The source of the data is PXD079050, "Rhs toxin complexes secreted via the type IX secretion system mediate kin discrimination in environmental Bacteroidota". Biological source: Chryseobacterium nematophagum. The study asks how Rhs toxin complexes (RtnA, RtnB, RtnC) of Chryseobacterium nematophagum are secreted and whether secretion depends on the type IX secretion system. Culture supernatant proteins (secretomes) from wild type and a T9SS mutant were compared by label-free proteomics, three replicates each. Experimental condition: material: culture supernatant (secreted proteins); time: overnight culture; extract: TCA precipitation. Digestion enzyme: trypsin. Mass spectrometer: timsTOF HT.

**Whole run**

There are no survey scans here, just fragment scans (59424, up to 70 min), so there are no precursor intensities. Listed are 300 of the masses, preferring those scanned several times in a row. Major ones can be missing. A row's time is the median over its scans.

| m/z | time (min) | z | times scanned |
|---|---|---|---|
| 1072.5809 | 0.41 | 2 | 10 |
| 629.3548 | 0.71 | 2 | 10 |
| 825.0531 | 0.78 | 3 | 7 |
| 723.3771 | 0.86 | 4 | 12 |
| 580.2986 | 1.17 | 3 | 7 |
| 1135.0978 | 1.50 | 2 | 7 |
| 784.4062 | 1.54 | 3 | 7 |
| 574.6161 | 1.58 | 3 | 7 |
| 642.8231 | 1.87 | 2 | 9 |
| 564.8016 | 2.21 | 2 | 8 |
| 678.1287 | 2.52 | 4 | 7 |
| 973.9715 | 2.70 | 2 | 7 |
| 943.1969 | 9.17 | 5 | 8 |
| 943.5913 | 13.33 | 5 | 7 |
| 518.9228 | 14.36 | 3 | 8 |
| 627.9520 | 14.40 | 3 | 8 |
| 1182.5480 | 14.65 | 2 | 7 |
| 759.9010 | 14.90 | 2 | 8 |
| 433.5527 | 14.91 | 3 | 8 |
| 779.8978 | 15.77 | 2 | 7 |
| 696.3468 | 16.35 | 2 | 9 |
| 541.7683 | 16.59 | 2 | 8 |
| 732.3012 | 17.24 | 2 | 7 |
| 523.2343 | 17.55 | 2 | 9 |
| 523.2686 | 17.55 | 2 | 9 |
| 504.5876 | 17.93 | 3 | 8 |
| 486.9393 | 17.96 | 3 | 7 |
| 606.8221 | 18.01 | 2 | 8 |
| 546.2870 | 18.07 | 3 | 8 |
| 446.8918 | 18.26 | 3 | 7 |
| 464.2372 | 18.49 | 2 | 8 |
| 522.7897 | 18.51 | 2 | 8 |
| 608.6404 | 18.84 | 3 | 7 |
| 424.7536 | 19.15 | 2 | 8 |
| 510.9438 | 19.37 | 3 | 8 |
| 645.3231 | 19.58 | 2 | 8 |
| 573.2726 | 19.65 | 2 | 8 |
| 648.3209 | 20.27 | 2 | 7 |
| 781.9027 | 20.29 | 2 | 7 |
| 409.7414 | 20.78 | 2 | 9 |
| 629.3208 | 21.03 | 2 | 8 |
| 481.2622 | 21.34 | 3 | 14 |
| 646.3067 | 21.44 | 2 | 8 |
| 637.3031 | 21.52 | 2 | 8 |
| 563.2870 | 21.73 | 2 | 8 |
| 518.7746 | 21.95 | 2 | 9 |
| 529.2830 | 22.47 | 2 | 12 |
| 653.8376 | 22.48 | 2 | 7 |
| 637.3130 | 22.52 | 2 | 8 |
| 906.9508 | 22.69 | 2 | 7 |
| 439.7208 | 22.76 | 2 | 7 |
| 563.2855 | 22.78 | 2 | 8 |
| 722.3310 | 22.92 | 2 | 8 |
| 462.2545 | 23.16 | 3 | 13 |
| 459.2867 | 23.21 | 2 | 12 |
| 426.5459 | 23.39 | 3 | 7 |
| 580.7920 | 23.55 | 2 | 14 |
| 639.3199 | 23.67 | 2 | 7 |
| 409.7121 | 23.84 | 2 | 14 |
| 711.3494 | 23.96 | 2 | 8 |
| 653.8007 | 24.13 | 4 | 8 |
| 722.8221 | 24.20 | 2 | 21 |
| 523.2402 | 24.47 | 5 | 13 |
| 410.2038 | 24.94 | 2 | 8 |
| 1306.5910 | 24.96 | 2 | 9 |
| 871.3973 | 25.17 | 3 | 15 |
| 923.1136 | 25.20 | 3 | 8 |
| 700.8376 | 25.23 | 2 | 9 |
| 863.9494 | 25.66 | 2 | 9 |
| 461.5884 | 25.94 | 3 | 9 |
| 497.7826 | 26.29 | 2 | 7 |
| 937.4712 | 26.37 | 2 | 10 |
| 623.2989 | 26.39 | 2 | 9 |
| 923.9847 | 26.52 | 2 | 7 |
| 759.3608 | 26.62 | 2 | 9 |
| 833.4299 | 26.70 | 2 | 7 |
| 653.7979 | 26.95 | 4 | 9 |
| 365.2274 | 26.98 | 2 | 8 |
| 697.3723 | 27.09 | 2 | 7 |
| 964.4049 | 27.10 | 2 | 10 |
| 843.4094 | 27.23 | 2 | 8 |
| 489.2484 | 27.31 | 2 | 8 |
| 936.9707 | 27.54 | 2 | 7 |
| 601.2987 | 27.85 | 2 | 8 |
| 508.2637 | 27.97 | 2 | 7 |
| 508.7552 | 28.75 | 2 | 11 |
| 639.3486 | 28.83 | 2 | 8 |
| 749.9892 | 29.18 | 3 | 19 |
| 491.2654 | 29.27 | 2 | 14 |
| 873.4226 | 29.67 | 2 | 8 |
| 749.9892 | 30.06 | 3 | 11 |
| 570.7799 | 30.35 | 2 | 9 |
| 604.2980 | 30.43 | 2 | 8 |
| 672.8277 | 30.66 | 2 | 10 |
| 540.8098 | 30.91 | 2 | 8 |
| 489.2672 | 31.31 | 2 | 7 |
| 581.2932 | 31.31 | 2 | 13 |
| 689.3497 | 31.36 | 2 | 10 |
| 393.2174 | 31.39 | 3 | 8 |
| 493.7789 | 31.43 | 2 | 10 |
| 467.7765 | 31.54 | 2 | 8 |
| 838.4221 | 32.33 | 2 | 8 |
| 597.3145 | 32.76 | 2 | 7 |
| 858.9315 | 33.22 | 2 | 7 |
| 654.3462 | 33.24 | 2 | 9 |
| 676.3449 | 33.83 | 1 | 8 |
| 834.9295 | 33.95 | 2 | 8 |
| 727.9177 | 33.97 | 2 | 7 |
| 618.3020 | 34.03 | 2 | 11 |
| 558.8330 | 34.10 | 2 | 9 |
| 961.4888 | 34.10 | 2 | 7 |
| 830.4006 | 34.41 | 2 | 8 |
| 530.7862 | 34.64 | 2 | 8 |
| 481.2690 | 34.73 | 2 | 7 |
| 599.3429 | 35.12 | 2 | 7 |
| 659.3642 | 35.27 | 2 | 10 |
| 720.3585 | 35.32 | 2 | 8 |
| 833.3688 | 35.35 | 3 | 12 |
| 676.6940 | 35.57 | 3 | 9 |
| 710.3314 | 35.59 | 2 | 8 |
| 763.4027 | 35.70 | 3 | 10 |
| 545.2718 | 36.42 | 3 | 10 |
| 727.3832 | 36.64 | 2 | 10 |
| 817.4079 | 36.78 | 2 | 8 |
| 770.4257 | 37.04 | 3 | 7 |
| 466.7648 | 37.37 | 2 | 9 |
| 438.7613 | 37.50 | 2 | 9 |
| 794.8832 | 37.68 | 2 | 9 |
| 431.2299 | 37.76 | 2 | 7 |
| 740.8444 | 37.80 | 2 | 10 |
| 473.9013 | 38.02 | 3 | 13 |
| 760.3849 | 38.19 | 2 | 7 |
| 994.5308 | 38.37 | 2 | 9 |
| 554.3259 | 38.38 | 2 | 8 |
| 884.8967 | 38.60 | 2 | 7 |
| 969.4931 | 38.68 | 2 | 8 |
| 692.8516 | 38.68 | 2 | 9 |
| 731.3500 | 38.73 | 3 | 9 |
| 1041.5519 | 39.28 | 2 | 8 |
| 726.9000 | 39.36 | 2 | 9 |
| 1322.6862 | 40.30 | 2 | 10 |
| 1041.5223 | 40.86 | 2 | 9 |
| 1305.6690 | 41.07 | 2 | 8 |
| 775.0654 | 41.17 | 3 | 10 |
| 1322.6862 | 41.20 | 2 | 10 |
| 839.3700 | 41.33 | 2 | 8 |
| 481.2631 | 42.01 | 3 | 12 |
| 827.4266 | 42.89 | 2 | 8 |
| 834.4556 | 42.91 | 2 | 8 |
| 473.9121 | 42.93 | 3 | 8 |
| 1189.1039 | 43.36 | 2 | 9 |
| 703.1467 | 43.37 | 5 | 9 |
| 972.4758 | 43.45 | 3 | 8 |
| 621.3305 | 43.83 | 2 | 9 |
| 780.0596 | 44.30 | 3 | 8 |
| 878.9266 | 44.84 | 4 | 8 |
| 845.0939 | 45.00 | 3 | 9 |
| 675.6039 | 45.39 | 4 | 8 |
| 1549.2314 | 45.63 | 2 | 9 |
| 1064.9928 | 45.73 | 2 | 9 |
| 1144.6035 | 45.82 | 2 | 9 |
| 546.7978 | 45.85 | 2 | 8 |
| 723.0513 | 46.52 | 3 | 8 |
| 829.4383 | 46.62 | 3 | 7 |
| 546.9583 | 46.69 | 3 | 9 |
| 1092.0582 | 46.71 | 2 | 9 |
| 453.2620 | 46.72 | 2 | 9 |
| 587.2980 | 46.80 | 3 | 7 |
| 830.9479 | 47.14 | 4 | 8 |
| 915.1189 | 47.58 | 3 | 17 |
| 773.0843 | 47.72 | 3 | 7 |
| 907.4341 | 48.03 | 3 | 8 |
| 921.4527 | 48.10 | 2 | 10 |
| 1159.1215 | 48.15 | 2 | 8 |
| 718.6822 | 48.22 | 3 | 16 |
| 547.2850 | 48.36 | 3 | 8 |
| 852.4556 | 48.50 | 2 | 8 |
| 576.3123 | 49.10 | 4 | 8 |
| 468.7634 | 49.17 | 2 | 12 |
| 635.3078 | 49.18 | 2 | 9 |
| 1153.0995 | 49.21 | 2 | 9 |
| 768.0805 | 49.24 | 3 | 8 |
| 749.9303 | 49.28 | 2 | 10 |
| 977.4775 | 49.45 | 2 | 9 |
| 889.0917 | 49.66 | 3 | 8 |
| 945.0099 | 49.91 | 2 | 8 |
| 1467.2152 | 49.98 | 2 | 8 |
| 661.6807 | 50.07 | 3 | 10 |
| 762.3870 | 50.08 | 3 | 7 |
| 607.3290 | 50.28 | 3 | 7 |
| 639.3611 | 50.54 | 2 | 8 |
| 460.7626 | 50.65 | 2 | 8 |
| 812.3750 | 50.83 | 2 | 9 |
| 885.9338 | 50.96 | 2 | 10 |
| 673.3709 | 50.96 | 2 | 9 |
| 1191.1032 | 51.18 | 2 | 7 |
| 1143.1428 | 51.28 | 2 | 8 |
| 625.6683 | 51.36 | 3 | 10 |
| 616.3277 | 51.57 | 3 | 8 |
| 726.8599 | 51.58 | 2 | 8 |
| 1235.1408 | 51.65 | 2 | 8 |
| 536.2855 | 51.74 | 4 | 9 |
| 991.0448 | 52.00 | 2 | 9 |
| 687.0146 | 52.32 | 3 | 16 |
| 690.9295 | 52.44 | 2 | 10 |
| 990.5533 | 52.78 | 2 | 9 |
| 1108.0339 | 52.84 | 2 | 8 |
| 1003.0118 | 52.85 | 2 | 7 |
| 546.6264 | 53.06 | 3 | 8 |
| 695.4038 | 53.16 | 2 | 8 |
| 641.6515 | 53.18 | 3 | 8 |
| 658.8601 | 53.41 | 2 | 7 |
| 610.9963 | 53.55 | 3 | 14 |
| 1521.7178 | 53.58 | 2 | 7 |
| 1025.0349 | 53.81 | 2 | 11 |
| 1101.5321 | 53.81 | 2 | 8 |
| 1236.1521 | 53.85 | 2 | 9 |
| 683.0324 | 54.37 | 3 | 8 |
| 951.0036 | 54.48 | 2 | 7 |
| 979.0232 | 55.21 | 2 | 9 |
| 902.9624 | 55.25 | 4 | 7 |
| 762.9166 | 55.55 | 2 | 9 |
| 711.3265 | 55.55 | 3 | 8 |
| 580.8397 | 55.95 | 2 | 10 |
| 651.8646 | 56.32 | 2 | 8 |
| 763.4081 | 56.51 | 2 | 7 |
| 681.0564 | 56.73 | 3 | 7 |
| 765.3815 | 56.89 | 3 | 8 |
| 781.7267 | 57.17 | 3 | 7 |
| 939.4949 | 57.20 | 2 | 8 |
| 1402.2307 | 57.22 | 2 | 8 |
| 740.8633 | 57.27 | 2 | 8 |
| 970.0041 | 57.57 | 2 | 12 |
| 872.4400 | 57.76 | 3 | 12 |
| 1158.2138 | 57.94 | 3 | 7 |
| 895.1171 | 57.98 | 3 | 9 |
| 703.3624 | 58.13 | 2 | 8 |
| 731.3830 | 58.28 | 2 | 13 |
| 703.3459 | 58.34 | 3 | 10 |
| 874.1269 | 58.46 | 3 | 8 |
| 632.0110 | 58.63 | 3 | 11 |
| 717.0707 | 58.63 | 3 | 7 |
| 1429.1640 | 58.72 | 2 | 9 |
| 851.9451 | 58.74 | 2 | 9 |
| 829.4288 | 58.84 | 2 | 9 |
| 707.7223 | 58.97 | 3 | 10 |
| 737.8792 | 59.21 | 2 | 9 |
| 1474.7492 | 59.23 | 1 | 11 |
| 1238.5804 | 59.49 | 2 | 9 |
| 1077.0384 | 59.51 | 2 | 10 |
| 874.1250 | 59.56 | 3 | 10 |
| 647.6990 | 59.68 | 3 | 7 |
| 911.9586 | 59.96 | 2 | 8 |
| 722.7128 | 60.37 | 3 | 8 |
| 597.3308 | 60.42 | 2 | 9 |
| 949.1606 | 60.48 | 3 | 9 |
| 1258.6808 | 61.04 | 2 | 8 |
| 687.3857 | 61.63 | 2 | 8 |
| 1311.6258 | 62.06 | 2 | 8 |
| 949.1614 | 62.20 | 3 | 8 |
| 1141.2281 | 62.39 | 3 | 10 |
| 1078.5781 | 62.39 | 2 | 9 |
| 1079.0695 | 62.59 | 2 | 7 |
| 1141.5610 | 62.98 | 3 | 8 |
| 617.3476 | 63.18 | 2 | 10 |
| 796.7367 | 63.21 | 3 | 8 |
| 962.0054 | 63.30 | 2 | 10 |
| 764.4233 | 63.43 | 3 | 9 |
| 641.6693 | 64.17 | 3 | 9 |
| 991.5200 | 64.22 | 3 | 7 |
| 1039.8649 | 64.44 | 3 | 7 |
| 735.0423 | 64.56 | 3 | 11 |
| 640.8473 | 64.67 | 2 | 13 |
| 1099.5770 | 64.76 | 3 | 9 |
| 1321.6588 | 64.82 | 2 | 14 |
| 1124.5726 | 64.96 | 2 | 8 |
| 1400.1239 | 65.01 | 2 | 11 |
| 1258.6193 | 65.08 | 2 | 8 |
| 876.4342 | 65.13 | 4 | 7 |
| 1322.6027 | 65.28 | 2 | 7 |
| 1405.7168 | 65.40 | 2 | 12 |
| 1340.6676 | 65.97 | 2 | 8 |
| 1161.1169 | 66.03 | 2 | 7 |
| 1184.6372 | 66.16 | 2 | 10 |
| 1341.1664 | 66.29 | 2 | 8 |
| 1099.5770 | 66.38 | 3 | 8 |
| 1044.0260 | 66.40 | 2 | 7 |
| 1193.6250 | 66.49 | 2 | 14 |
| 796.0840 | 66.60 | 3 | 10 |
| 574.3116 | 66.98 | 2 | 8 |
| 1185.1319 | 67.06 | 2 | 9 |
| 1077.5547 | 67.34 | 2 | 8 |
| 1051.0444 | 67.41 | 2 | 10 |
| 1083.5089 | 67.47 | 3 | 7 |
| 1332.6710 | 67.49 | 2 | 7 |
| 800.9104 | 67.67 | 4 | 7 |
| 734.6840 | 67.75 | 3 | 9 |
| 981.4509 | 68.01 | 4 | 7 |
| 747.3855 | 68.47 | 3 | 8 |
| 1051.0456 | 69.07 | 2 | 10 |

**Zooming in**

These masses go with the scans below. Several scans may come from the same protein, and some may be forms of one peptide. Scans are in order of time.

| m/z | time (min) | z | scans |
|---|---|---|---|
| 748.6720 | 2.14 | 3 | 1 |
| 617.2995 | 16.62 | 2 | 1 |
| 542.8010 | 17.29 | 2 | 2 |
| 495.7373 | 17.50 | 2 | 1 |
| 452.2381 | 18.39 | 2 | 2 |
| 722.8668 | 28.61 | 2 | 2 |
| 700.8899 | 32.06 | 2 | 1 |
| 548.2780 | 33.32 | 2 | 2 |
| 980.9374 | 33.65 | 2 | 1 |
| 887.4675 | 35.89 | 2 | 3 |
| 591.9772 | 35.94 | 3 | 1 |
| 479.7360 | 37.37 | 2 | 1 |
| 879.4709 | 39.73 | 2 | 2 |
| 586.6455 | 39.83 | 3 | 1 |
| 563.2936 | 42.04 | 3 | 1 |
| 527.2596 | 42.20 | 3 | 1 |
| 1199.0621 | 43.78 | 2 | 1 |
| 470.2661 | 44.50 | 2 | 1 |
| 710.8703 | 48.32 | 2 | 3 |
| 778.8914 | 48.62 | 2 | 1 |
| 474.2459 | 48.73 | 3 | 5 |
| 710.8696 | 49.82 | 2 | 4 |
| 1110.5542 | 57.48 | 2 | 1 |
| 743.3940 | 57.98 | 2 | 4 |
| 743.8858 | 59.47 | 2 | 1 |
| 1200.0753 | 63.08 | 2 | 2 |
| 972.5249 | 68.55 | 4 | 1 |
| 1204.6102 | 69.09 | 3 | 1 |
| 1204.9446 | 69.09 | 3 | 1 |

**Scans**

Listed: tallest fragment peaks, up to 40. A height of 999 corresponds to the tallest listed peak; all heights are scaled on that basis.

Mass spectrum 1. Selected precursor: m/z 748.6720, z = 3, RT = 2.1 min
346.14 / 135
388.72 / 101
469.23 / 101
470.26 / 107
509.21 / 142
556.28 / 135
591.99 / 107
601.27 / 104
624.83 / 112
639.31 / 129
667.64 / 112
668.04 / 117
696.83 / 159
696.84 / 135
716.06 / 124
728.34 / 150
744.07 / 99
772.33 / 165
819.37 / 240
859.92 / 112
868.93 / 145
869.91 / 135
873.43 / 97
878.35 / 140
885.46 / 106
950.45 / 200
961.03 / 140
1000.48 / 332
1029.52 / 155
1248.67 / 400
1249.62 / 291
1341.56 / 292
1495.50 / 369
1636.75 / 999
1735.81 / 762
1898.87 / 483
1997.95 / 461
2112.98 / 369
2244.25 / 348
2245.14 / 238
Top hit: MDVYVDEFQSHGGSMVMLAK
Match confidence: 90%
Protein: Fumarate hydratase class I (D1632_01245, A0A3M7LCY8)
Peak labels: 696.84 = y13²⁺, 1636.75 = y15, 1735.81 = y16, 1898.87 = y17, 1997.95 = y18, 2112.98 = y19, 346.14 = b3, 509.21 = b4

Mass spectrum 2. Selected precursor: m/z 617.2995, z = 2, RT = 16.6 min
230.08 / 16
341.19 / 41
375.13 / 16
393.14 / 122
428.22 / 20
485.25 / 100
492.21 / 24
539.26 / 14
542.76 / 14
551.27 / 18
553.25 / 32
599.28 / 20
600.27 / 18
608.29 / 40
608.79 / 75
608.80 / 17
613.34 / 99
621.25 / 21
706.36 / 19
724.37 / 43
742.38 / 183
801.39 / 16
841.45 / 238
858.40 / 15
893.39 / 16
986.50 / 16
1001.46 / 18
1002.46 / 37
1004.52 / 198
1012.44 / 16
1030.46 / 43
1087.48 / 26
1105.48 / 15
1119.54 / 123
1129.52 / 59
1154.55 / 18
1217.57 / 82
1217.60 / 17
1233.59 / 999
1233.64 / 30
Top hit: NDYVEKGSHGK
Match confidence: 99%
Protein: Alpha-1-antiproteinase (SERPINA1, P34955, Bos taurus), a common contaminant
Peak labels: 341.19 = y3, 428.22 = y4, 485.25 = y5, 613.34 = y6, 742.38 = y7, 841.45 = y8, 1004.52 = y9, 1119.54 = y10, 230.08 = b2, 393.14 = b3, 492.21 = b4, 621.25 = b5, 893.39 = b8, 1030.46 = b9, 1087.48 = b10, 724.37 = y7-H2O, 986.50 = y9-H2O, 551.27 = y10-H2O²⁺, 375.13 = b3-H2O, 1012.44 = b9-H2O, 1002.46 = a9, 608.29 = precursor-H2O²⁺, 608.79 = precursor-NH3²⁺, 1233.59 = precursor

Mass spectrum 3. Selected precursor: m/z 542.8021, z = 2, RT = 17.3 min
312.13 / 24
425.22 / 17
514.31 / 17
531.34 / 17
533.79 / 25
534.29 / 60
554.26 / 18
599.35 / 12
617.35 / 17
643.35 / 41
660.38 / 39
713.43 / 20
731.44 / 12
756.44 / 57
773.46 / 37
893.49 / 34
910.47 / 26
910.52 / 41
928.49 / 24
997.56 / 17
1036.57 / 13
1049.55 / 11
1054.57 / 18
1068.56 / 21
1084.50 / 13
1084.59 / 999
Top hit: SSHLESLRR
Match confidence: 99%
Protein: Fumarate hydratase class I (D1632_01245, A0A3M7LCY8)
Peak labels: 531.34 = y4, 660.38 = y5, 773.46 = y6, 910.52 = y7, 997.56 = y8, 312.13 = b3, 425.22 = b4, 554.26 = b5, 910.47 = b8, 514.31 = y4-NH3, 643.35 = y5-NH3, 756.44 = y6-NH3, 893.49 = y7-NH3, 533.79 = precursor-H2O²⁺, 534.29 = precursor-NH3²⁺, 1084.59 = precursor

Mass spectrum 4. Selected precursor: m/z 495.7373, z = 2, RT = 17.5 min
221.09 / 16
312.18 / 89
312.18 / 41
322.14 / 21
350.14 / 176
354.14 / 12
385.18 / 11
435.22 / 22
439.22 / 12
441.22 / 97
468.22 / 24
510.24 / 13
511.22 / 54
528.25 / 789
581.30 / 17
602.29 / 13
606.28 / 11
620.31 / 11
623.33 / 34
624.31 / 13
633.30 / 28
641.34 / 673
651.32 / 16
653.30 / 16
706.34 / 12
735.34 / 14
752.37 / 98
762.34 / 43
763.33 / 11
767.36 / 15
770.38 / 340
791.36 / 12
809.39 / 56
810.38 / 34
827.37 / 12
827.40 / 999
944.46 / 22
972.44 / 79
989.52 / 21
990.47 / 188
Top hit: YGEISEHR
Match confidence: 99%
Protein: SRPBCC domain-containing protein (D1632_03070, A0A3M7LDZ8)
Peak labels: 312.18 = y2, 441.22 = y3, 528.25 = y4, 641.34 = y5, 770.38 = y6, 827.40 = y7, 221.09 = b2, 350.14 = b3, 510.24 = y4-H2O, 511.22 = y4-NH3, 623.33 = y5-H2O, 624.31 = y5-NH3, 752.37 = y6-H2O, 809.39 = y7-H2O, 810.38 = y7-NH3, 322.14 = a3, 990.47 = precursor, 354.14 = int SEH

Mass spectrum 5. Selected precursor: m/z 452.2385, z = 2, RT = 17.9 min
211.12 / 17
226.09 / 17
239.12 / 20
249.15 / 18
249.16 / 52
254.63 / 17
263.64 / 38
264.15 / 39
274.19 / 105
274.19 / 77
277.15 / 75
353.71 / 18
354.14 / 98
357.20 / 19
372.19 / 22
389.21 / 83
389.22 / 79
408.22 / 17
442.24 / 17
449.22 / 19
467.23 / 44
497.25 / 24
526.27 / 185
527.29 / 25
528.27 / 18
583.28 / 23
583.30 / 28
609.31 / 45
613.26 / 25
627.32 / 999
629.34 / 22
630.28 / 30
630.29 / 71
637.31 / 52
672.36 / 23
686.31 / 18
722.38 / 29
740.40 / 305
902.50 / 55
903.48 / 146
Top hit: YLTHDVR
Match confidence: 99%
Protein: Fumarate hydratase class I (D1632_01245, A0A3M7LCY8)
Peak labels: 274.19 = y2, 389.21 = y3, 526.27 = y4, 263.64 = y4²⁺, 627.32 = y5, 740.40 = y6, 277.15 = b2, 630.29 = b5, 372.19 = y3-NH3, 609.31 = y5-H2O, 722.38 = y6-H2O, 497.25 = b4-H2O, 249.16 = a2, 211.12 = int TH-CO, 239.12 = int TH, 354.14 = int THD, 467.23 = int LTHD

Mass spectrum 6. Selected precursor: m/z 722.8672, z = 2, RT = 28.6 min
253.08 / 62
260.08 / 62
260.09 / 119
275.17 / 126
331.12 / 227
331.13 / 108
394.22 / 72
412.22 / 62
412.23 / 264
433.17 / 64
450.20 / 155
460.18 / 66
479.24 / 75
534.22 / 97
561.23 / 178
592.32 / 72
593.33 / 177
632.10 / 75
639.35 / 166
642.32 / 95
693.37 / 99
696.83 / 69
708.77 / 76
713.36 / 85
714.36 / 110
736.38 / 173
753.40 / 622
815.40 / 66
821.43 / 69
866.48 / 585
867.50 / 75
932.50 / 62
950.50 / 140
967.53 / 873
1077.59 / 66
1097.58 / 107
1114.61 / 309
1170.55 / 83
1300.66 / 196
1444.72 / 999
Top hit: SGDAFTLNNIHQK
Match confidence: 99%
Protein: GreA/GreB family elongation factor (D1631_06650, A0A3M7THF7)
Peak labels: 275.17 = y2, 412.23 = y3, 639.35 = y5, 753.40 = y6, 866.48 = y7, 967.53 = y8, 1114.61 = y9, 1300.66 = y11, 260.09 = b3, 331.12 = b4, 1170.55 = b11, 736.38 = y6-NH3, 950.50 = y8-NH3, 1097.58 = y9-NH3, 642.32 = y11-NH3²⁺, 460.18 = b5-H2O, 561.23 = b6-H2O, 1444.72 = precursor

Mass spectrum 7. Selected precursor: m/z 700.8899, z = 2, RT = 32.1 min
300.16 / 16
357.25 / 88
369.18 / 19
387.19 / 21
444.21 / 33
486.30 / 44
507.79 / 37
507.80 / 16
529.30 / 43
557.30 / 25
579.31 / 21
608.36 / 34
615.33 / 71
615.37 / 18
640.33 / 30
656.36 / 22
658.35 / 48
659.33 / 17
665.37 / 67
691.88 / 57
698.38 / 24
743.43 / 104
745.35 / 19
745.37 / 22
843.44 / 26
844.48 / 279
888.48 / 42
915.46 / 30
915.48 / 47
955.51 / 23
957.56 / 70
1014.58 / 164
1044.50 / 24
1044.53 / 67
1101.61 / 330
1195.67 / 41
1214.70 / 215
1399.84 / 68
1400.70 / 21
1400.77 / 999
Top hit: ADLSGITKEQ(deam)PLK
Match confidence: 99%
Protein: Alpha-1-antiproteinase (SERPINA1, P34955, Bos taurus), a common contaminant
Peak labels: 357.25 = y3, 486.30 = y4, 615.33 = y5, 743.43 = y6, 844.48 = y7, 957.56 = y8, 1014.58 = y9, 507.79 = y9²⁺, 1101.61 = y10, 1214.70 = y11, 665.37 = y12²⁺, 300.16 = b3, 387.19 = b4, 444.21 = b5, 557.30 = b6, 658.35 = b7, 915.48 = b9, 1044.53 = b10, 656.36 = y12-H2O²⁺, 369.18 = b4-H2O, 640.33 = b7-H2O, 529.30 = a6, 691.88 = precursor-H2O²⁺, 1400.77 = precursor

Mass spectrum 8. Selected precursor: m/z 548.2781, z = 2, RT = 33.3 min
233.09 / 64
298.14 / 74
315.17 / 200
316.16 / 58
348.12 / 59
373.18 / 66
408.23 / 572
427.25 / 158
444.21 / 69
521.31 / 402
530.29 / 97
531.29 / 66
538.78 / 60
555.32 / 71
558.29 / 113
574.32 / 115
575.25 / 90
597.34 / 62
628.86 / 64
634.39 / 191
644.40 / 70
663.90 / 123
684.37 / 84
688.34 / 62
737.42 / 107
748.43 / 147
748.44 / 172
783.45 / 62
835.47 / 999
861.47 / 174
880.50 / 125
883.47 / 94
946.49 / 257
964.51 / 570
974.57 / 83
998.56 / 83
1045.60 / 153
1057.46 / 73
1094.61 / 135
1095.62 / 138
Top hit: MESNIIFNK
Match confidence: 99%
Protein: SRPBCC domain-containing protein (D1632_03070, A0A3M7LDZ8)
Peak labels: 408.23 = y3, 521.31 = y4, 634.39 = y5, 748.43 = y6, 835.47 = y7, 964.51 = y8, 348.12 = b3, 575.25 = b5, 688.34 = b6, 946.49 = y8-H2O, 233.09 = a2, 315.17 = int SNI, 444.21 = int ESNI

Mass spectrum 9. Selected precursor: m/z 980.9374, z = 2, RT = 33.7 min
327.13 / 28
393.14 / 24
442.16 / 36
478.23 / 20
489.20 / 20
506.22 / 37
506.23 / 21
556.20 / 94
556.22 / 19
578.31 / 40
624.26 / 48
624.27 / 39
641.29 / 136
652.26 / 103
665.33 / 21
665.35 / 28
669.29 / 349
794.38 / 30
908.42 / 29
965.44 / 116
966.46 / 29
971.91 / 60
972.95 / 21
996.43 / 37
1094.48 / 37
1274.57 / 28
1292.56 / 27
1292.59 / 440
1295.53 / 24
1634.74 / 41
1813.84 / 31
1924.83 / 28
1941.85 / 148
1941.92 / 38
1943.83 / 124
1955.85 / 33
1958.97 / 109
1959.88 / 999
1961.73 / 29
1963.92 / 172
Top hit: YYDNLPTEGNESGQAFR
Match confidence: 99%
Protein: Fumarate hydratase class I (D1632_01245, A0A3M7LCY8)
Peak labels: 578.31 = y5, 665.33 = y6, 794.38 = y7, 908.42 = y8, 965.44 = y9, 1094.48 = y10, 1292.59 = y12, 1634.74 = y15, 327.13 = b2, 442.16 = b3, 556.20 = b4, 669.29 = b5, 996.43 = b8, 1274.57 = y12-H2O, 652.26 = b5-NH3, 641.29 = a5, 971.91 = precursor-H2O²⁺, 393.14 = int YDN, 506.22 = int YDNL

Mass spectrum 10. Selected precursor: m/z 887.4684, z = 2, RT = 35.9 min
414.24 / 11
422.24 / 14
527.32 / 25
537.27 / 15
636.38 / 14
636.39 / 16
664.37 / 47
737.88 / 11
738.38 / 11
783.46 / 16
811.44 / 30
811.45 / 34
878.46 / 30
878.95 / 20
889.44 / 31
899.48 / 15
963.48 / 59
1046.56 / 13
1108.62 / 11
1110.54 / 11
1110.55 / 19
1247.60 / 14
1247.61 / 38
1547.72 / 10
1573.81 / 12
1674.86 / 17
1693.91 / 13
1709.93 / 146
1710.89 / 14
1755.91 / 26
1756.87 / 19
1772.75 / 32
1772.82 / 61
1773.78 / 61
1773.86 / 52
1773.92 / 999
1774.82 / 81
Top hit: VTVNIHFPTVEDM(ox)KK
Match confidence: 99%
Protein: SRPBCC domain-containing protein (D1632_03070, A0A3M7LDZ8)
Peak labels: 422.24 = y3, 537.27 = y4, 963.48 = y8, 1110.55 = y9, 1247.61 = y10, 737.88 = y12²⁺, 1573.81 = y13, 1674.86 = y14, 414.24 = b4, 527.32 = b5, 664.37 = b6, 811.45 = b7, 1108.62 = b10, 899.48 = y8-CH4SO, 1046.56 = y9-CH4SO, 783.46 = a7, 878.46 = precursor-H2O²⁺, 878.95 = precursor-NH3²⁺, 1773.92 = precursor, 738.38 = y12²⁺ isotope

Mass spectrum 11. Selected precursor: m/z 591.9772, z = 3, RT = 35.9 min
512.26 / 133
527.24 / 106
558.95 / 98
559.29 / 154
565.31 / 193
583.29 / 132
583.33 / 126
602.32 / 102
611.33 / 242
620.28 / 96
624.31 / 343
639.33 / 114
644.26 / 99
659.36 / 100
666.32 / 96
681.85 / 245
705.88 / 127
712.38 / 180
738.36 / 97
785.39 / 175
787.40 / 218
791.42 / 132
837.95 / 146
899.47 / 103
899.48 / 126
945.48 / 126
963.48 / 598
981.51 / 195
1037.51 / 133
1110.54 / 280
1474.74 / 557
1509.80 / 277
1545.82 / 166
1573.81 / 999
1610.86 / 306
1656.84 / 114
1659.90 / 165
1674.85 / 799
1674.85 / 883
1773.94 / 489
Same neutral mass as scan 10, at another charge and at about the same time. Shared peaks include scan 10's y8, y9, y13 and y14.
Top hit: VTVNIHFPTVEDM(ox)KK
Match confidence: 99%
Protein: SRPBCC domain-containing protein (D1632_03070, A0A3M7LDZ8)
Peak labels: 666.32 = y5, 963.48 = y8, 1110.54 = y9, 624.31 = y10²⁺, 1474.74 = y12, 1573.81 = y13, 787.40 = y13²⁺, 1674.85 = y14, 558.95 = y14³⁺, 602.32 = y5-CH4SO, 945.48 = y8-H2O, 1509.80 = y13-CH4SO, 1610.86 = y14-CH4SO, 1656.84 = y14-H2O, 512.26 = int NIHF, 559.29 = y14³⁺ isotope

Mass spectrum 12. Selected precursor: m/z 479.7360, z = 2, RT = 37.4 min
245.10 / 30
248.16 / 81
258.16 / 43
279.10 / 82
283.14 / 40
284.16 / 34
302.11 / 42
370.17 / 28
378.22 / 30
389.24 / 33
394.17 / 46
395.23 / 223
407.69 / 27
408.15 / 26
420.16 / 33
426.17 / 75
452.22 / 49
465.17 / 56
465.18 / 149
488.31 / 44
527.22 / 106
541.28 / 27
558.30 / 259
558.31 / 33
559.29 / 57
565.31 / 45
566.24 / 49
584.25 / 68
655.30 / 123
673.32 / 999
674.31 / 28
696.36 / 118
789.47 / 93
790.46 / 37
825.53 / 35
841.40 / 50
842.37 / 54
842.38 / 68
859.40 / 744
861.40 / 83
Top hit: VWDYFTK
Match confidence: 99%
Protein: SRPBCC domain-containing protein (D1632_03070, A0A3M7LDZ8)
Peak labels: 248.16 = y2, 395.23 = y3, 558.30 = y4, 673.32 = y5, 859.40 = y6, 655.30 = y5-H2O, 841.40 = y6-H2O, 842.38 = y6-NH3, 258.16 = a2, 302.11 = int WD, 426.17 = int DYF, 465.18 = int WDY, 527.22 = int DYFT

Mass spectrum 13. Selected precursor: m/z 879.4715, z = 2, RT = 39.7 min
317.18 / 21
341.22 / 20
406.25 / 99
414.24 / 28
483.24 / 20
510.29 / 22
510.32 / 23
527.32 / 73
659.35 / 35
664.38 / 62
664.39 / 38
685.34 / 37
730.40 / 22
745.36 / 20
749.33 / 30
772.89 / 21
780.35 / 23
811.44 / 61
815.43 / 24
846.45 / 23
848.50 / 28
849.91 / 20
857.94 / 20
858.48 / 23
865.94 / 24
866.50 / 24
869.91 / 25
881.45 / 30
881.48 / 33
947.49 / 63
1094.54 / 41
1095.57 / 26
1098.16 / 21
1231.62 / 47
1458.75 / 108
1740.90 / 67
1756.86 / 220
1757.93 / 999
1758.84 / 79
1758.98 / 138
Relative to scan 11, this peptide measures about 15.98 Da lighter. Moved by the same mass: scan 11's y8 to 947.49, y9 to 1094.54, y12 to 1458.75.
Top hit: VTVNIHFPTVEDMKK
Match confidence: 90%
Protein: SRPBCC domain-containing protein (D1632_03070, A0A3M7LDZ8)
Peak labels: 406.25 = y3, 947.49 = y8, 1094.54 = y9, 1231.62 = y10, 1458.75 = y12, 414.24 = b4, 527.32 = b5, 664.38 = b6, 811.44 = b7, 510.29 = b5-NH3, 1757.93 = precursor, 483.24 = int HFPT

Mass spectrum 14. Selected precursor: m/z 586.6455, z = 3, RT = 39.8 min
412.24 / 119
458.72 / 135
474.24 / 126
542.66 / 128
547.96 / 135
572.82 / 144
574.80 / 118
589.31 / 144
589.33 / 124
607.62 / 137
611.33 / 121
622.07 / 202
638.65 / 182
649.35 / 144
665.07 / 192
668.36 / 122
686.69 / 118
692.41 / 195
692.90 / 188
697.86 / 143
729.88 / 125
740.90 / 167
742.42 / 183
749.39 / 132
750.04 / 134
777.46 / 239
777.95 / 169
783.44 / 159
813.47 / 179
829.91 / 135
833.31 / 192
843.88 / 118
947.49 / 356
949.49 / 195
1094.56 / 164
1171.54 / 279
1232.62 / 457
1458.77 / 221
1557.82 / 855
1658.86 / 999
Against scan 11, this peptide measures about 16.00 Da lighter. Moved by the same mass: scan 11's y8 to 947.49, y9 to 1094.56, y13 to 1557.82, y14 to 1658.86.
Top hit: VTVNIHFPTVEDMKK
Match confidence: 90%
Protein: SRPBCC domain-containing protein (D1632_03070, A0A3M7LDZ8)
Peak labels: 749.39 = y6, 947.49 = y8, 1094.56 = y9, 729.88 = y12²⁺, 1557.82 = y13, 1658.86 = y14

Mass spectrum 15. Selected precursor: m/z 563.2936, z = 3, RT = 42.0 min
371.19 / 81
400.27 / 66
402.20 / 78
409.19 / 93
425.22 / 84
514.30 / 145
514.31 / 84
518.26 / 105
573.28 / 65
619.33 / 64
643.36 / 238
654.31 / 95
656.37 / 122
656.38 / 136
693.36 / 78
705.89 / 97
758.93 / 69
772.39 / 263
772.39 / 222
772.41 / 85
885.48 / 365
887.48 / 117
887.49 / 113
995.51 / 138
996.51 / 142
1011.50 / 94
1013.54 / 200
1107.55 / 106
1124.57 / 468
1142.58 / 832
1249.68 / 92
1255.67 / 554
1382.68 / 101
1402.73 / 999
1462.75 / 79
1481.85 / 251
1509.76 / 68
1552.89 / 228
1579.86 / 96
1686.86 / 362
Top hit: DGIFLEQLEENPKR
Match confidence: 99%
Protein: Fumarate hydratase class I (D1632_01245, A0A3M7LCY8)
Peak labels: 400.27 = y3, 514.31 = y4, 643.36 = y5, 772.39 = y6, 885.48 = y7, 1013.54 = y8, 1142.58 = y9, 1255.67 = y10, 1402.73 = y11, 995.51 = y8-H2O, 996.51 = y8-NH3, 1124.57 = y9-H2O, 619.33 = y10-H2O²⁺, 693.36 = y11-NH3²⁺, 371.19 = int LEQ, 518.26 = int FLEQ

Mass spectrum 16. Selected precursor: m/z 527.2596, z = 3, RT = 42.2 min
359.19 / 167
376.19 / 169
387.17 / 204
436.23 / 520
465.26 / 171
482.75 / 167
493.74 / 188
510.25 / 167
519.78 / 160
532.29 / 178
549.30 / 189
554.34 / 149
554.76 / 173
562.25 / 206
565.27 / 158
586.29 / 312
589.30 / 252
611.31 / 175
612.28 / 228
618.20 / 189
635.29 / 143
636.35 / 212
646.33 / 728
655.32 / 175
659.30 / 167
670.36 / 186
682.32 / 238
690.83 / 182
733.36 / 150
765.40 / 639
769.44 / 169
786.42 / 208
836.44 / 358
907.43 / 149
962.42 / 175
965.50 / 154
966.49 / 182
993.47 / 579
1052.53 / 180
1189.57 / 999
Top hit: NLYHSEAFS(-h2o)INFR
Match confidence: 65%
Lower-ranked matches: something else, 35%
Protein: Alpha-1-antiproteinase (SERPINA1, P34955, Bos taurus), a common contaminant, if the peptide is right
Peak labels: 436.23 = y3, 549.30 = y4, 765.40 = y6, 836.44 = y7, 965.50 = y8, 1052.53 = y9, 1189.57 = y10, 733.36 = y12²⁺, 962.42 = b8, 532.29 = y4-NH3, 586.29 = y10-H2O²⁺, 510.25 = b4-H2O, 966.49 = y8 isotope

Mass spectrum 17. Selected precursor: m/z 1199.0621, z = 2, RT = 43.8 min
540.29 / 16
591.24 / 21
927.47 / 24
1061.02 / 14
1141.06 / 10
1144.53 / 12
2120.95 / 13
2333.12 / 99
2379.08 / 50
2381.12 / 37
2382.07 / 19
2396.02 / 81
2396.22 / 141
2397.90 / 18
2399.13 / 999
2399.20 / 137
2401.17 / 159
Top hit: M(ox)ESNIIFNKDFDSNSVYVMK
Match confidence: 60%
Lower-ranked matches: something else, 40%
Protein: SRPBCC domain-containing protein (D1632_03070, A0A3M7LDZ8), if the peptide is right
Peak labels: 540.29 = y4, 927.47 = y8, 1061.02 = y18²⁺, 591.24 = b5

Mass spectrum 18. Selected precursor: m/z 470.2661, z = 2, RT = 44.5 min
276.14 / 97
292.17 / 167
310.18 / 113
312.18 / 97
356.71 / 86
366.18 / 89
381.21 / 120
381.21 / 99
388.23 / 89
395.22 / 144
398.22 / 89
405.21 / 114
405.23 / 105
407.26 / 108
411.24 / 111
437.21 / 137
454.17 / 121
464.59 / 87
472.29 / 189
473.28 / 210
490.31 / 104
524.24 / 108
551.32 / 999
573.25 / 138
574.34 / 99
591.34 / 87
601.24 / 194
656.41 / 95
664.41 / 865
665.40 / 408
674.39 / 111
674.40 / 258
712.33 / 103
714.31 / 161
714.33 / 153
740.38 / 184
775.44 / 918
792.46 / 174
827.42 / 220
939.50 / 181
Top hit: none found

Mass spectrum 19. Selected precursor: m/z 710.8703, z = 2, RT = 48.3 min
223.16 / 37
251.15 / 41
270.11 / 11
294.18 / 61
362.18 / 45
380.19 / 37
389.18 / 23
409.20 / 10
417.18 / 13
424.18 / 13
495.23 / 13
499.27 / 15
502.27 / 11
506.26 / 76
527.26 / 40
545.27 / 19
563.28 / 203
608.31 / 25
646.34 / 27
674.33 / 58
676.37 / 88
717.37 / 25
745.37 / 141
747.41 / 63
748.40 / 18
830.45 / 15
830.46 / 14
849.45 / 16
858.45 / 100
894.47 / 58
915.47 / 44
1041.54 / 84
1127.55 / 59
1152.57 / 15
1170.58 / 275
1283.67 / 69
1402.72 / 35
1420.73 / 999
Top hit: HIEFFAIGPDFK
Match confidence: 99%
Protein: Sulfatase (D1632_07005, A0A3M7LBF3)
Peak labels: 294.18 = y2, 409.20 = y3, 506.26 = y4, 563.28 = y5, 676.37 = y6, 747.41 = y7, 894.47 = y8, 1041.54 = y9, 1170.58 = y10, 1283.67 = y11, 251.15 = b2, 380.19 = b3, 527.26 = b4, 674.33 = b5, 745.37 = b6, 858.45 = b7, 915.47 = b8, 1127.55 = b10, 545.27 = y5-H2O, 1152.57 = y10-H2O, 362.18 = b3-H2O, 223.16 = a2, 499.27 = a4, 646.34 = a5, 717.37 = a6, 830.45 = a7, 1420.73 = precursor, 270.11 = int GPD, 417.18 = int GPDF, 424.18 = int EFF

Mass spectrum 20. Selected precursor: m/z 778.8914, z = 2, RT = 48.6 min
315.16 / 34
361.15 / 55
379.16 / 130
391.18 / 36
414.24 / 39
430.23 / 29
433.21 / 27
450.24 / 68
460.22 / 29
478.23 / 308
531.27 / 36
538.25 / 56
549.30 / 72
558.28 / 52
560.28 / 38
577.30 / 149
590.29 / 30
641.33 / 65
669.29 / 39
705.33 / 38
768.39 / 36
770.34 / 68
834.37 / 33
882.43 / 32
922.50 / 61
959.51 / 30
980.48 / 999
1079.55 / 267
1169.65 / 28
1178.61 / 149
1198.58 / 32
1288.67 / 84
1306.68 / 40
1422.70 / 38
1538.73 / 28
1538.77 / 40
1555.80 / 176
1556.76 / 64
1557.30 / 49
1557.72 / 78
Top hit: YSQVVPLTMFDEK
Match confidence: 99%
Protein: Fumarate hydratase class I (D1632_01245, A0A3M7LCY8)
Peak labels: 391.18 = y3, 538.25 = y4, 669.29 = y5, 770.34 = y6, 980.48 = y8, 1079.55 = y9, 1178.61 = y10, 1306.68 = y11, 379.16 = b3, 478.23 = b4, 577.30 = b5, 433.21 = y7-H2O²⁺, 531.27 = y9-H2O²⁺, 1288.67 = y11-H2O, 361.15 = b3-H2O, 460.22 = b4-H2O, 560.28 = b5-NH3, 450.24 = a4, 549.30 = a5, 1556.76 = precursor, 414.24 = int SQVV, 705.33 = int PLTMFD

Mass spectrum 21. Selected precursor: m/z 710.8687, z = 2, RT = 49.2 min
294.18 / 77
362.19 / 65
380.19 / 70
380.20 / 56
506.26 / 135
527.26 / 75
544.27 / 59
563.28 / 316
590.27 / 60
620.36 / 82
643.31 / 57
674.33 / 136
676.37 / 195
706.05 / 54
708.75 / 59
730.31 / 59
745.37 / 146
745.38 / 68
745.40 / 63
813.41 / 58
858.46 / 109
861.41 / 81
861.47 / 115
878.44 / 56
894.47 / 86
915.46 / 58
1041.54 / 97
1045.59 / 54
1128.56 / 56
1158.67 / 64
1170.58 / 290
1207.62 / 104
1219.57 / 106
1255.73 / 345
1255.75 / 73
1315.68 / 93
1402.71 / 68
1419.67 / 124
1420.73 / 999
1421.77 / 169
The same precursor as scan 19. The peaks in common include that scan's b8, y2, y4, y5, y6, y8, y9 and y10.
Top hit: HIEFFAIGPDFK
Match confidence: 99%
Protein: Sulfatase (D1632_07005, A0A3M7LBF3)
Peak labels: 294.18 = y2, 506.26 = y4, 563.28 = y5, 676.37 = y6, 894.47 = y8, 1041.54 = y9, 1170.58 = y10, 380.19 = b3, 527.26 = b4, 674.33 = b5, 745.37 = b6, 858.46 = b7, 915.46 = b8, 362.19 = b3-H2O, 1420.73 = precursor

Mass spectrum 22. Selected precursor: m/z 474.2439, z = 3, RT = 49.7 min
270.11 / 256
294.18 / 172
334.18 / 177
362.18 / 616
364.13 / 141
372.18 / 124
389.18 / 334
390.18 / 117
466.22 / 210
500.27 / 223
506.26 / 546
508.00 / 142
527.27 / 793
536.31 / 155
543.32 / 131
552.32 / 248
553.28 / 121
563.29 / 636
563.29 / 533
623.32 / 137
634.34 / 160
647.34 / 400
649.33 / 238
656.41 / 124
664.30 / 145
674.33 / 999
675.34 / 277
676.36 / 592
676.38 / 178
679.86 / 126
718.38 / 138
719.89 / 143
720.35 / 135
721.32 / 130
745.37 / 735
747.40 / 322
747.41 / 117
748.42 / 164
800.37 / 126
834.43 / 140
Same neutral mass as scan 21, in a different charge state. The peaks in common include that scan's b4, b5, b6, y2, y4, y5 and y6.
Top hit: HIEFFAIGPDFK
Match confidence: 90%
Protein: Sulfatase (D1632_07005, A0A3M7LBF3)
Peak labels: 294.18 = y2, 506.26 = y4, 563.29 = y5, 676.36 = y6, 747.40 = y7, 527.27 = b4, 674.33 = b5, 745.37 = b6, 362.18 = b3-H2O, 270.11 = int GPD

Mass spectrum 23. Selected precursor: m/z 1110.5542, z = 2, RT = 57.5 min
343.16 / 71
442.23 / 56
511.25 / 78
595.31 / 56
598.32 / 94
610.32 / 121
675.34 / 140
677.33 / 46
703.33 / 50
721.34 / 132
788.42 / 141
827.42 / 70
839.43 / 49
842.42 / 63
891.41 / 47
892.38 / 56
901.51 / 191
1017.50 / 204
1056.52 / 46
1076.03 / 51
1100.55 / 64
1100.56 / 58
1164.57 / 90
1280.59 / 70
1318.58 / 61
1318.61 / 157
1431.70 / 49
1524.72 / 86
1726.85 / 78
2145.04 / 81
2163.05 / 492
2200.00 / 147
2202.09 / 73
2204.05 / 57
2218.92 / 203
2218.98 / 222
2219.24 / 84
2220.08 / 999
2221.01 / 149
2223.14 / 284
Top hit: DNIVSVDVVDFPELGM(ox)EAVR
Match confidence: 90%
Protein: Fumarate hydratase class I (D1632_01245, A0A3M7LCY8)
Peak labels: 1017.50 = y9, 1164.57 = y10, 343.16 = b3, 442.23 = b4, 842.42 = b8, 1056.52 = b10, 511.25 = b5-H2O, 610.32 = b6-H2O, 2220.08 = precursor

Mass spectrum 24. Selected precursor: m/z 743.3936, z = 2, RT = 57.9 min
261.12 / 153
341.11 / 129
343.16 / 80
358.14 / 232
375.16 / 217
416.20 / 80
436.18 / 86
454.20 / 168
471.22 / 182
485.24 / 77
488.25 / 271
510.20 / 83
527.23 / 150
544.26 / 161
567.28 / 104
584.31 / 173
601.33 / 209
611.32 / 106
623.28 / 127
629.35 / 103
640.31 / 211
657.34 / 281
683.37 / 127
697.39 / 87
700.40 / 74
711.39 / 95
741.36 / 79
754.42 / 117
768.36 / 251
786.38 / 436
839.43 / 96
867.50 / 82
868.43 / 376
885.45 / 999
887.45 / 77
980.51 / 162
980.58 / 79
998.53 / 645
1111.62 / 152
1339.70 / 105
Top hit: MGLNQLEVILNNQ
Match confidence: 99%
Protein: SRPBCC domain-containing protein (D1632_03070, A0A3M7LDZ8)
Peak labels: 261.12 = y2, 375.16 = y3, 488.25 = y4, 601.33 = y5, 700.40 = y6, 416.20 = b4, 544.26 = b5, 657.34 = b6, 786.38 = b7, 885.45 = b8, 998.53 = b9, 1111.62 = b10, 1339.70 = b12, 358.14 = y3-NH3, 471.22 = y4-NH3, 584.31 = y5-NH3, 683.37 = y6-NH3, 527.23 = b5-NH3, 640.31 = b6-NH3, 868.43 = b8-NH3, 980.51 = b9-H2O, 629.35 = a6, 485.24 = int NQLE

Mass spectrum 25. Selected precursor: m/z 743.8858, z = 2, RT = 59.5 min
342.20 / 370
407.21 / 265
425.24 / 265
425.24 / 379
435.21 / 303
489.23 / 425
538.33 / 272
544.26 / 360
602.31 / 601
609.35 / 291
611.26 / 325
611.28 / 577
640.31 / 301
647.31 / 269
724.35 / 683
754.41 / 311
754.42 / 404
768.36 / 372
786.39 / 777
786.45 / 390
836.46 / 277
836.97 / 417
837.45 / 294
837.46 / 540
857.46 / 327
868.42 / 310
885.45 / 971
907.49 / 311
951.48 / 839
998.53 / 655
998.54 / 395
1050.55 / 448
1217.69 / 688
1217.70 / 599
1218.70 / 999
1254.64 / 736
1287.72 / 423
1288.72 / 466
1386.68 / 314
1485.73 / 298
Top hit: MGLNQLEVILNN(deam)Q
Match confidence: 40%
Lower-ranked matches: MGLNQLEVILN(deam)NQ, 25%; MGLNQLEVILNNQ(deam), 15%; something else, 20%
The peaks do not settle the modification site.
Protein: SRPBCC domain-containing protein (D1632_03070, A0A3M7LDZ8)
Peak labels, taking the likeliest candidate: 489.23 = y4, 602.31 = y5, 544.26 = b5, 786.39 = b7, 885.45 = b8, 998.53 = b9, 640.31 = b6-NH3, 868.42 = b8-NH3, 857.46 = a8, 342.20 = int LEV

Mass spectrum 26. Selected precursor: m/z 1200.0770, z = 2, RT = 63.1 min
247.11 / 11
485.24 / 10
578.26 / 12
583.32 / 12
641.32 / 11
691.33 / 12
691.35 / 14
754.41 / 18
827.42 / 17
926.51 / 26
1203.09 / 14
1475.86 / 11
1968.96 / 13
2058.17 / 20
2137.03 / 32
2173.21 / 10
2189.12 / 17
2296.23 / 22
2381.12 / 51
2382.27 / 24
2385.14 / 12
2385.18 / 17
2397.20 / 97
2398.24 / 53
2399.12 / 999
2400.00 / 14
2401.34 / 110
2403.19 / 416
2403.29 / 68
Top hit: DFPAFIITDDKGNDFFADLTH
Match confidence: 90%
Protein: Fumarate hydratase class I (D1632_01245, A0A3M7LCY8)
Peak labels: 485.24 = y4, 1968.96 = y17, 2137.03 = y19, 578.26 = b5, 691.35 = b6, 2399.12 = precursor

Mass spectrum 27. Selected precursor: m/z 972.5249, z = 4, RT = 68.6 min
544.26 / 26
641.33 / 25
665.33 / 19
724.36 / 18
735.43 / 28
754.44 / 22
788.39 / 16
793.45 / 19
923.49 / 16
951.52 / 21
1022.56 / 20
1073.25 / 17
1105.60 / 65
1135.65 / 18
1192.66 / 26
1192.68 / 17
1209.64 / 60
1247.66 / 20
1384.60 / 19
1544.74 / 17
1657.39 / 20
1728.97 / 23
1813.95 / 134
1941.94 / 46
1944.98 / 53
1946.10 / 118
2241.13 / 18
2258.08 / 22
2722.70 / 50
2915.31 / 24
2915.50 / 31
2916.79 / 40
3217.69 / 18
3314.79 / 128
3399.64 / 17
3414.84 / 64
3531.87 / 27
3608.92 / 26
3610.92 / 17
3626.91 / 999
Top hit: FLPDTPPHLEEAVEIDLNKPMPEILAELSKYPIK
Match confidence: 60%
Lower-ranked matches: something else, 40%
Protein: Fumarate hydratase class I (D1632_01245, A0A3M7LCY8), if the peptide is right
Peak labels: 735.43 = y6, 1728.97 = y15, 1657.39 = y29²⁺, 3414.84 = y30, 3626.91 = y32, 1813.95 = y32²⁺, 1209.64 = y32³⁺, 788.39 = b14²⁺, 1247.66 = b33³⁺, 3608.92 = y32-H2O, 665.33 = b12-H2O²⁺

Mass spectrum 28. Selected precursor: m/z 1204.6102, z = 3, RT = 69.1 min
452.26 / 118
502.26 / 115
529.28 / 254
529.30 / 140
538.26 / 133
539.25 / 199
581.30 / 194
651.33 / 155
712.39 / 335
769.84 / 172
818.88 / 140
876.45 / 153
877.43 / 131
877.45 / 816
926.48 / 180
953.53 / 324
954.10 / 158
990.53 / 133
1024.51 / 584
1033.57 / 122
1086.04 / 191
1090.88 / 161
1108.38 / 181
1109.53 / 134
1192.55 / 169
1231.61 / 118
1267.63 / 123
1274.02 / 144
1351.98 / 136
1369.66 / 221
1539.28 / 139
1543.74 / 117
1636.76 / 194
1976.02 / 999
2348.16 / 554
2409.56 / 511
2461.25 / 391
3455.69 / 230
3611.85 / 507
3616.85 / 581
Top hit: TNTVISTGDYEQIDVPSTIAELLQFPLQYGNGK
Match confidence: 60%
Lower-ranked matches: something else, 40%
Protein: Sulfatase (D1632_07005, A0A3M7LBF3), if the peptide is right
Peak labels: 538.26 = y5, 876.45 = y8, 1976.02 = y18, 529.30 = b5, 1636.76 = b15, 2348.16 = b22, 2461.25 = b23

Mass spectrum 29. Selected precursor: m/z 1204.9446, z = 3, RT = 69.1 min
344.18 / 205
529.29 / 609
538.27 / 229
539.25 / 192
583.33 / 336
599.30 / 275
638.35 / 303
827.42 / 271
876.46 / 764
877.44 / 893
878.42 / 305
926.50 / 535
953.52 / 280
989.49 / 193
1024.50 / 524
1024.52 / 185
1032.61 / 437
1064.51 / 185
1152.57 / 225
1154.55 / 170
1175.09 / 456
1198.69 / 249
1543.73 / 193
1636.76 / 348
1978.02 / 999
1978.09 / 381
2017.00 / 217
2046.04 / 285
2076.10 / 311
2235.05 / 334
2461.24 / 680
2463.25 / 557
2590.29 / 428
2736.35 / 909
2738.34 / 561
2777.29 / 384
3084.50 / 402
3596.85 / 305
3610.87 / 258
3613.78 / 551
Top hit: TNTVISTGDYEQIDVPSTIAELLQFPLQYGN(deam)GK
Match confidence: 65%
Lower-ranked matches: TNTVISTGDYEQIDVPSTIAELLQFPLQ(deam)YGNGK, 15%; something else, 20%
The peaks do not settle the modification site.
Protein: Sulfatase (D1632_07005, A0A3M7LBF3), if the peptide is right
Peak labels, taking the likeliest candidate: 539.25 = y5, 877.44 = y8, 1024.52 = y9, 1152.57 = y10, 2076.10 = y19, 3084.50 = y28, 529.29 = b5, 1636.76 = b15, 2235.05 = b21, 2461.24 = b23, 2736.35 = b25, 599.30 = b6-NH3, 2017.00 = b19-H2O

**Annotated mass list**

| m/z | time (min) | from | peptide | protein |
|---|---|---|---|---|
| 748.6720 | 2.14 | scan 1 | MDVYVDEFQSHGGSMVMLAK | Fumarate hydratase class I (A0A3M7LCY8) |
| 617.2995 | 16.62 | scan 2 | NDYVEKGSHGK | SERPINA1 of Bos taurus, a contaminant |
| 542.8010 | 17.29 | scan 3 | SSHLESLRR | Fumarate hydratase class I (A0A3M7LCY8) |
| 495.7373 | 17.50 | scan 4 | YGEISEHR | SRPBCC domain-containing protein (A0A3M7LDZ8) |
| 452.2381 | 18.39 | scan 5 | YLTHDVR | Fumarate hydratase class I (A0A3M7LCY8) |
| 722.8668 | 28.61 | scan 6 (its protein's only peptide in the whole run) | SGDAFTLNNIHQK | GreA/GreB family elongation factor (A0A3M7THF7) (rests on one peptide) |
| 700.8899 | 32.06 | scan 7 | ADLSGITKEQ(deam)PLK | SERPINA1 of Bos taurus, a contaminant |
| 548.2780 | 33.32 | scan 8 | MESNIIFNK | SRPBCC domain-containing protein (A0A3M7LDZ8) |
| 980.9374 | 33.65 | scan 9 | YYDNLPTEGNESGQAFR | Fumarate hydratase class I (A0A3M7LCY8) |
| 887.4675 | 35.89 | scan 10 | VTVNIHFPTVEDM(ox)KK | SRPBCC domain-containing protein (A0A3M7LDZ8) |
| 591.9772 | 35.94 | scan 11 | VTVNIHFPTVEDM(ox)KK | SRPBCC domain-containing protein (A0A3M7LDZ8) |
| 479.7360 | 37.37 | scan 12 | VWDYFTK | SRPBCC domain-containing protein (A0A3M7LDZ8) |
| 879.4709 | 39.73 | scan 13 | VTVNIHFPTVEDMKK | SRPBCC domain-containing protein (A0A3M7LDZ8) |
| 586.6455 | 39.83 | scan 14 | VTVNIHFPTVEDMKK | SRPBCC domain-containing protein (A0A3M7LDZ8) |
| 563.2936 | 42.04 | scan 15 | DGIFLEQLEENPKR | Fumarate hydratase class I (A0A3M7LCY8) |
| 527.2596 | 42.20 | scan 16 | NLYHSEAFS(-h2o)INFR (uncertain) | SERPINA1 of Bos taurus, a contaminant, if the peptide is right |
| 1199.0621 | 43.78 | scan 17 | M(ox)ESNIIFNKDFDSNSVYVMK (uncertain) | SRPBCC domain-containing protein (A0A3M7LDZ8), if the peptide is right |
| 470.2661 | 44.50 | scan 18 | no label | - |
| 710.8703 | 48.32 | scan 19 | HIEFFAIGPDFK | Sulfatase (A0A3M7LBF3) |
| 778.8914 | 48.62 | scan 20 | YSQVVPLTMFDEK | Fumarate hydratase class I (A0A3M7LCY8) |
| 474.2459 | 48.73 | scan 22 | HIEFFAIGPDFK | Sulfatase (A0A3M7LBF3) |
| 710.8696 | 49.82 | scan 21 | HIEFFAIGPDFK | Sulfatase (A0A3M7LBF3) |
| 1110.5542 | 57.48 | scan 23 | DNIVSVDVVDFPELGM(ox)EAVR | Fumarate hydratase class I (A0A3M7LCY8) |
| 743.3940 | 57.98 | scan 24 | MGLNQLEVILNNQ | SRPBCC domain-containing protein (A0A3M7LDZ8) |
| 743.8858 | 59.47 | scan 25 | MGLNQLEVILNN(deam)Q (site uncertain) | SRPBCC domain-containing protein (A0A3M7LDZ8) |
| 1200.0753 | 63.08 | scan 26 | DFPAFIITDDKGNDFFADLTH | Fumarate hydratase class I (A0A3M7LCY8) |
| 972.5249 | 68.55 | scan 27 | FLPDTPPHLEEAVEIDLNKPMPEILAELSKYPIK (uncertain) | Fumarate hydratase class I (A0A3M7LCY8), if the peptide is right |
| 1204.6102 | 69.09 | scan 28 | TNTVISTGDYEQIDVPSTIAELLQFPLQYGNGK (uncertain) | Sulfatase (A0A3M7LBF3), if the peptide is right |
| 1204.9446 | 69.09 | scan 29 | TNTVISTGDYEQIDVPSTIAELLQFPLQYGN(deam)GK (uncertain) | Sulfatase (A0A3M7LBF3), if the peptide is right |

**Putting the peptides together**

- Scans 1, 3, 5, 9, 15, 20, 23 and 26: 8 peptides of Fumarate hydratase class I (D1632_01245, A0A3M7LCY8). These scans cover residues 61-69, 143-155, 249-265, 290-296, 328-341, 439-458, 490-509 and 515-535 of its 535 residues. Scan 27 may belong here too.
- Scans 2 and 7: 2 peptides of Alpha-1-antiproteinase (SERPINA1, P34955, Bos taurus), a common contaminant. These scans cover residues 180-190 and 338-350 of its 416 residues. Scan 16 may belong here too.
- Scans 4, 8, 10, 11, 12, 13, 14, 24 and 25: 5 peptides of SRPBCC domain-containing protein (D1632_03070, A0A3M7LDZ8). These scans cover residues 1-9, 29-35, 81-88, 125-139 and 151-163 of its 163 residues. Scan 17 may belong here too.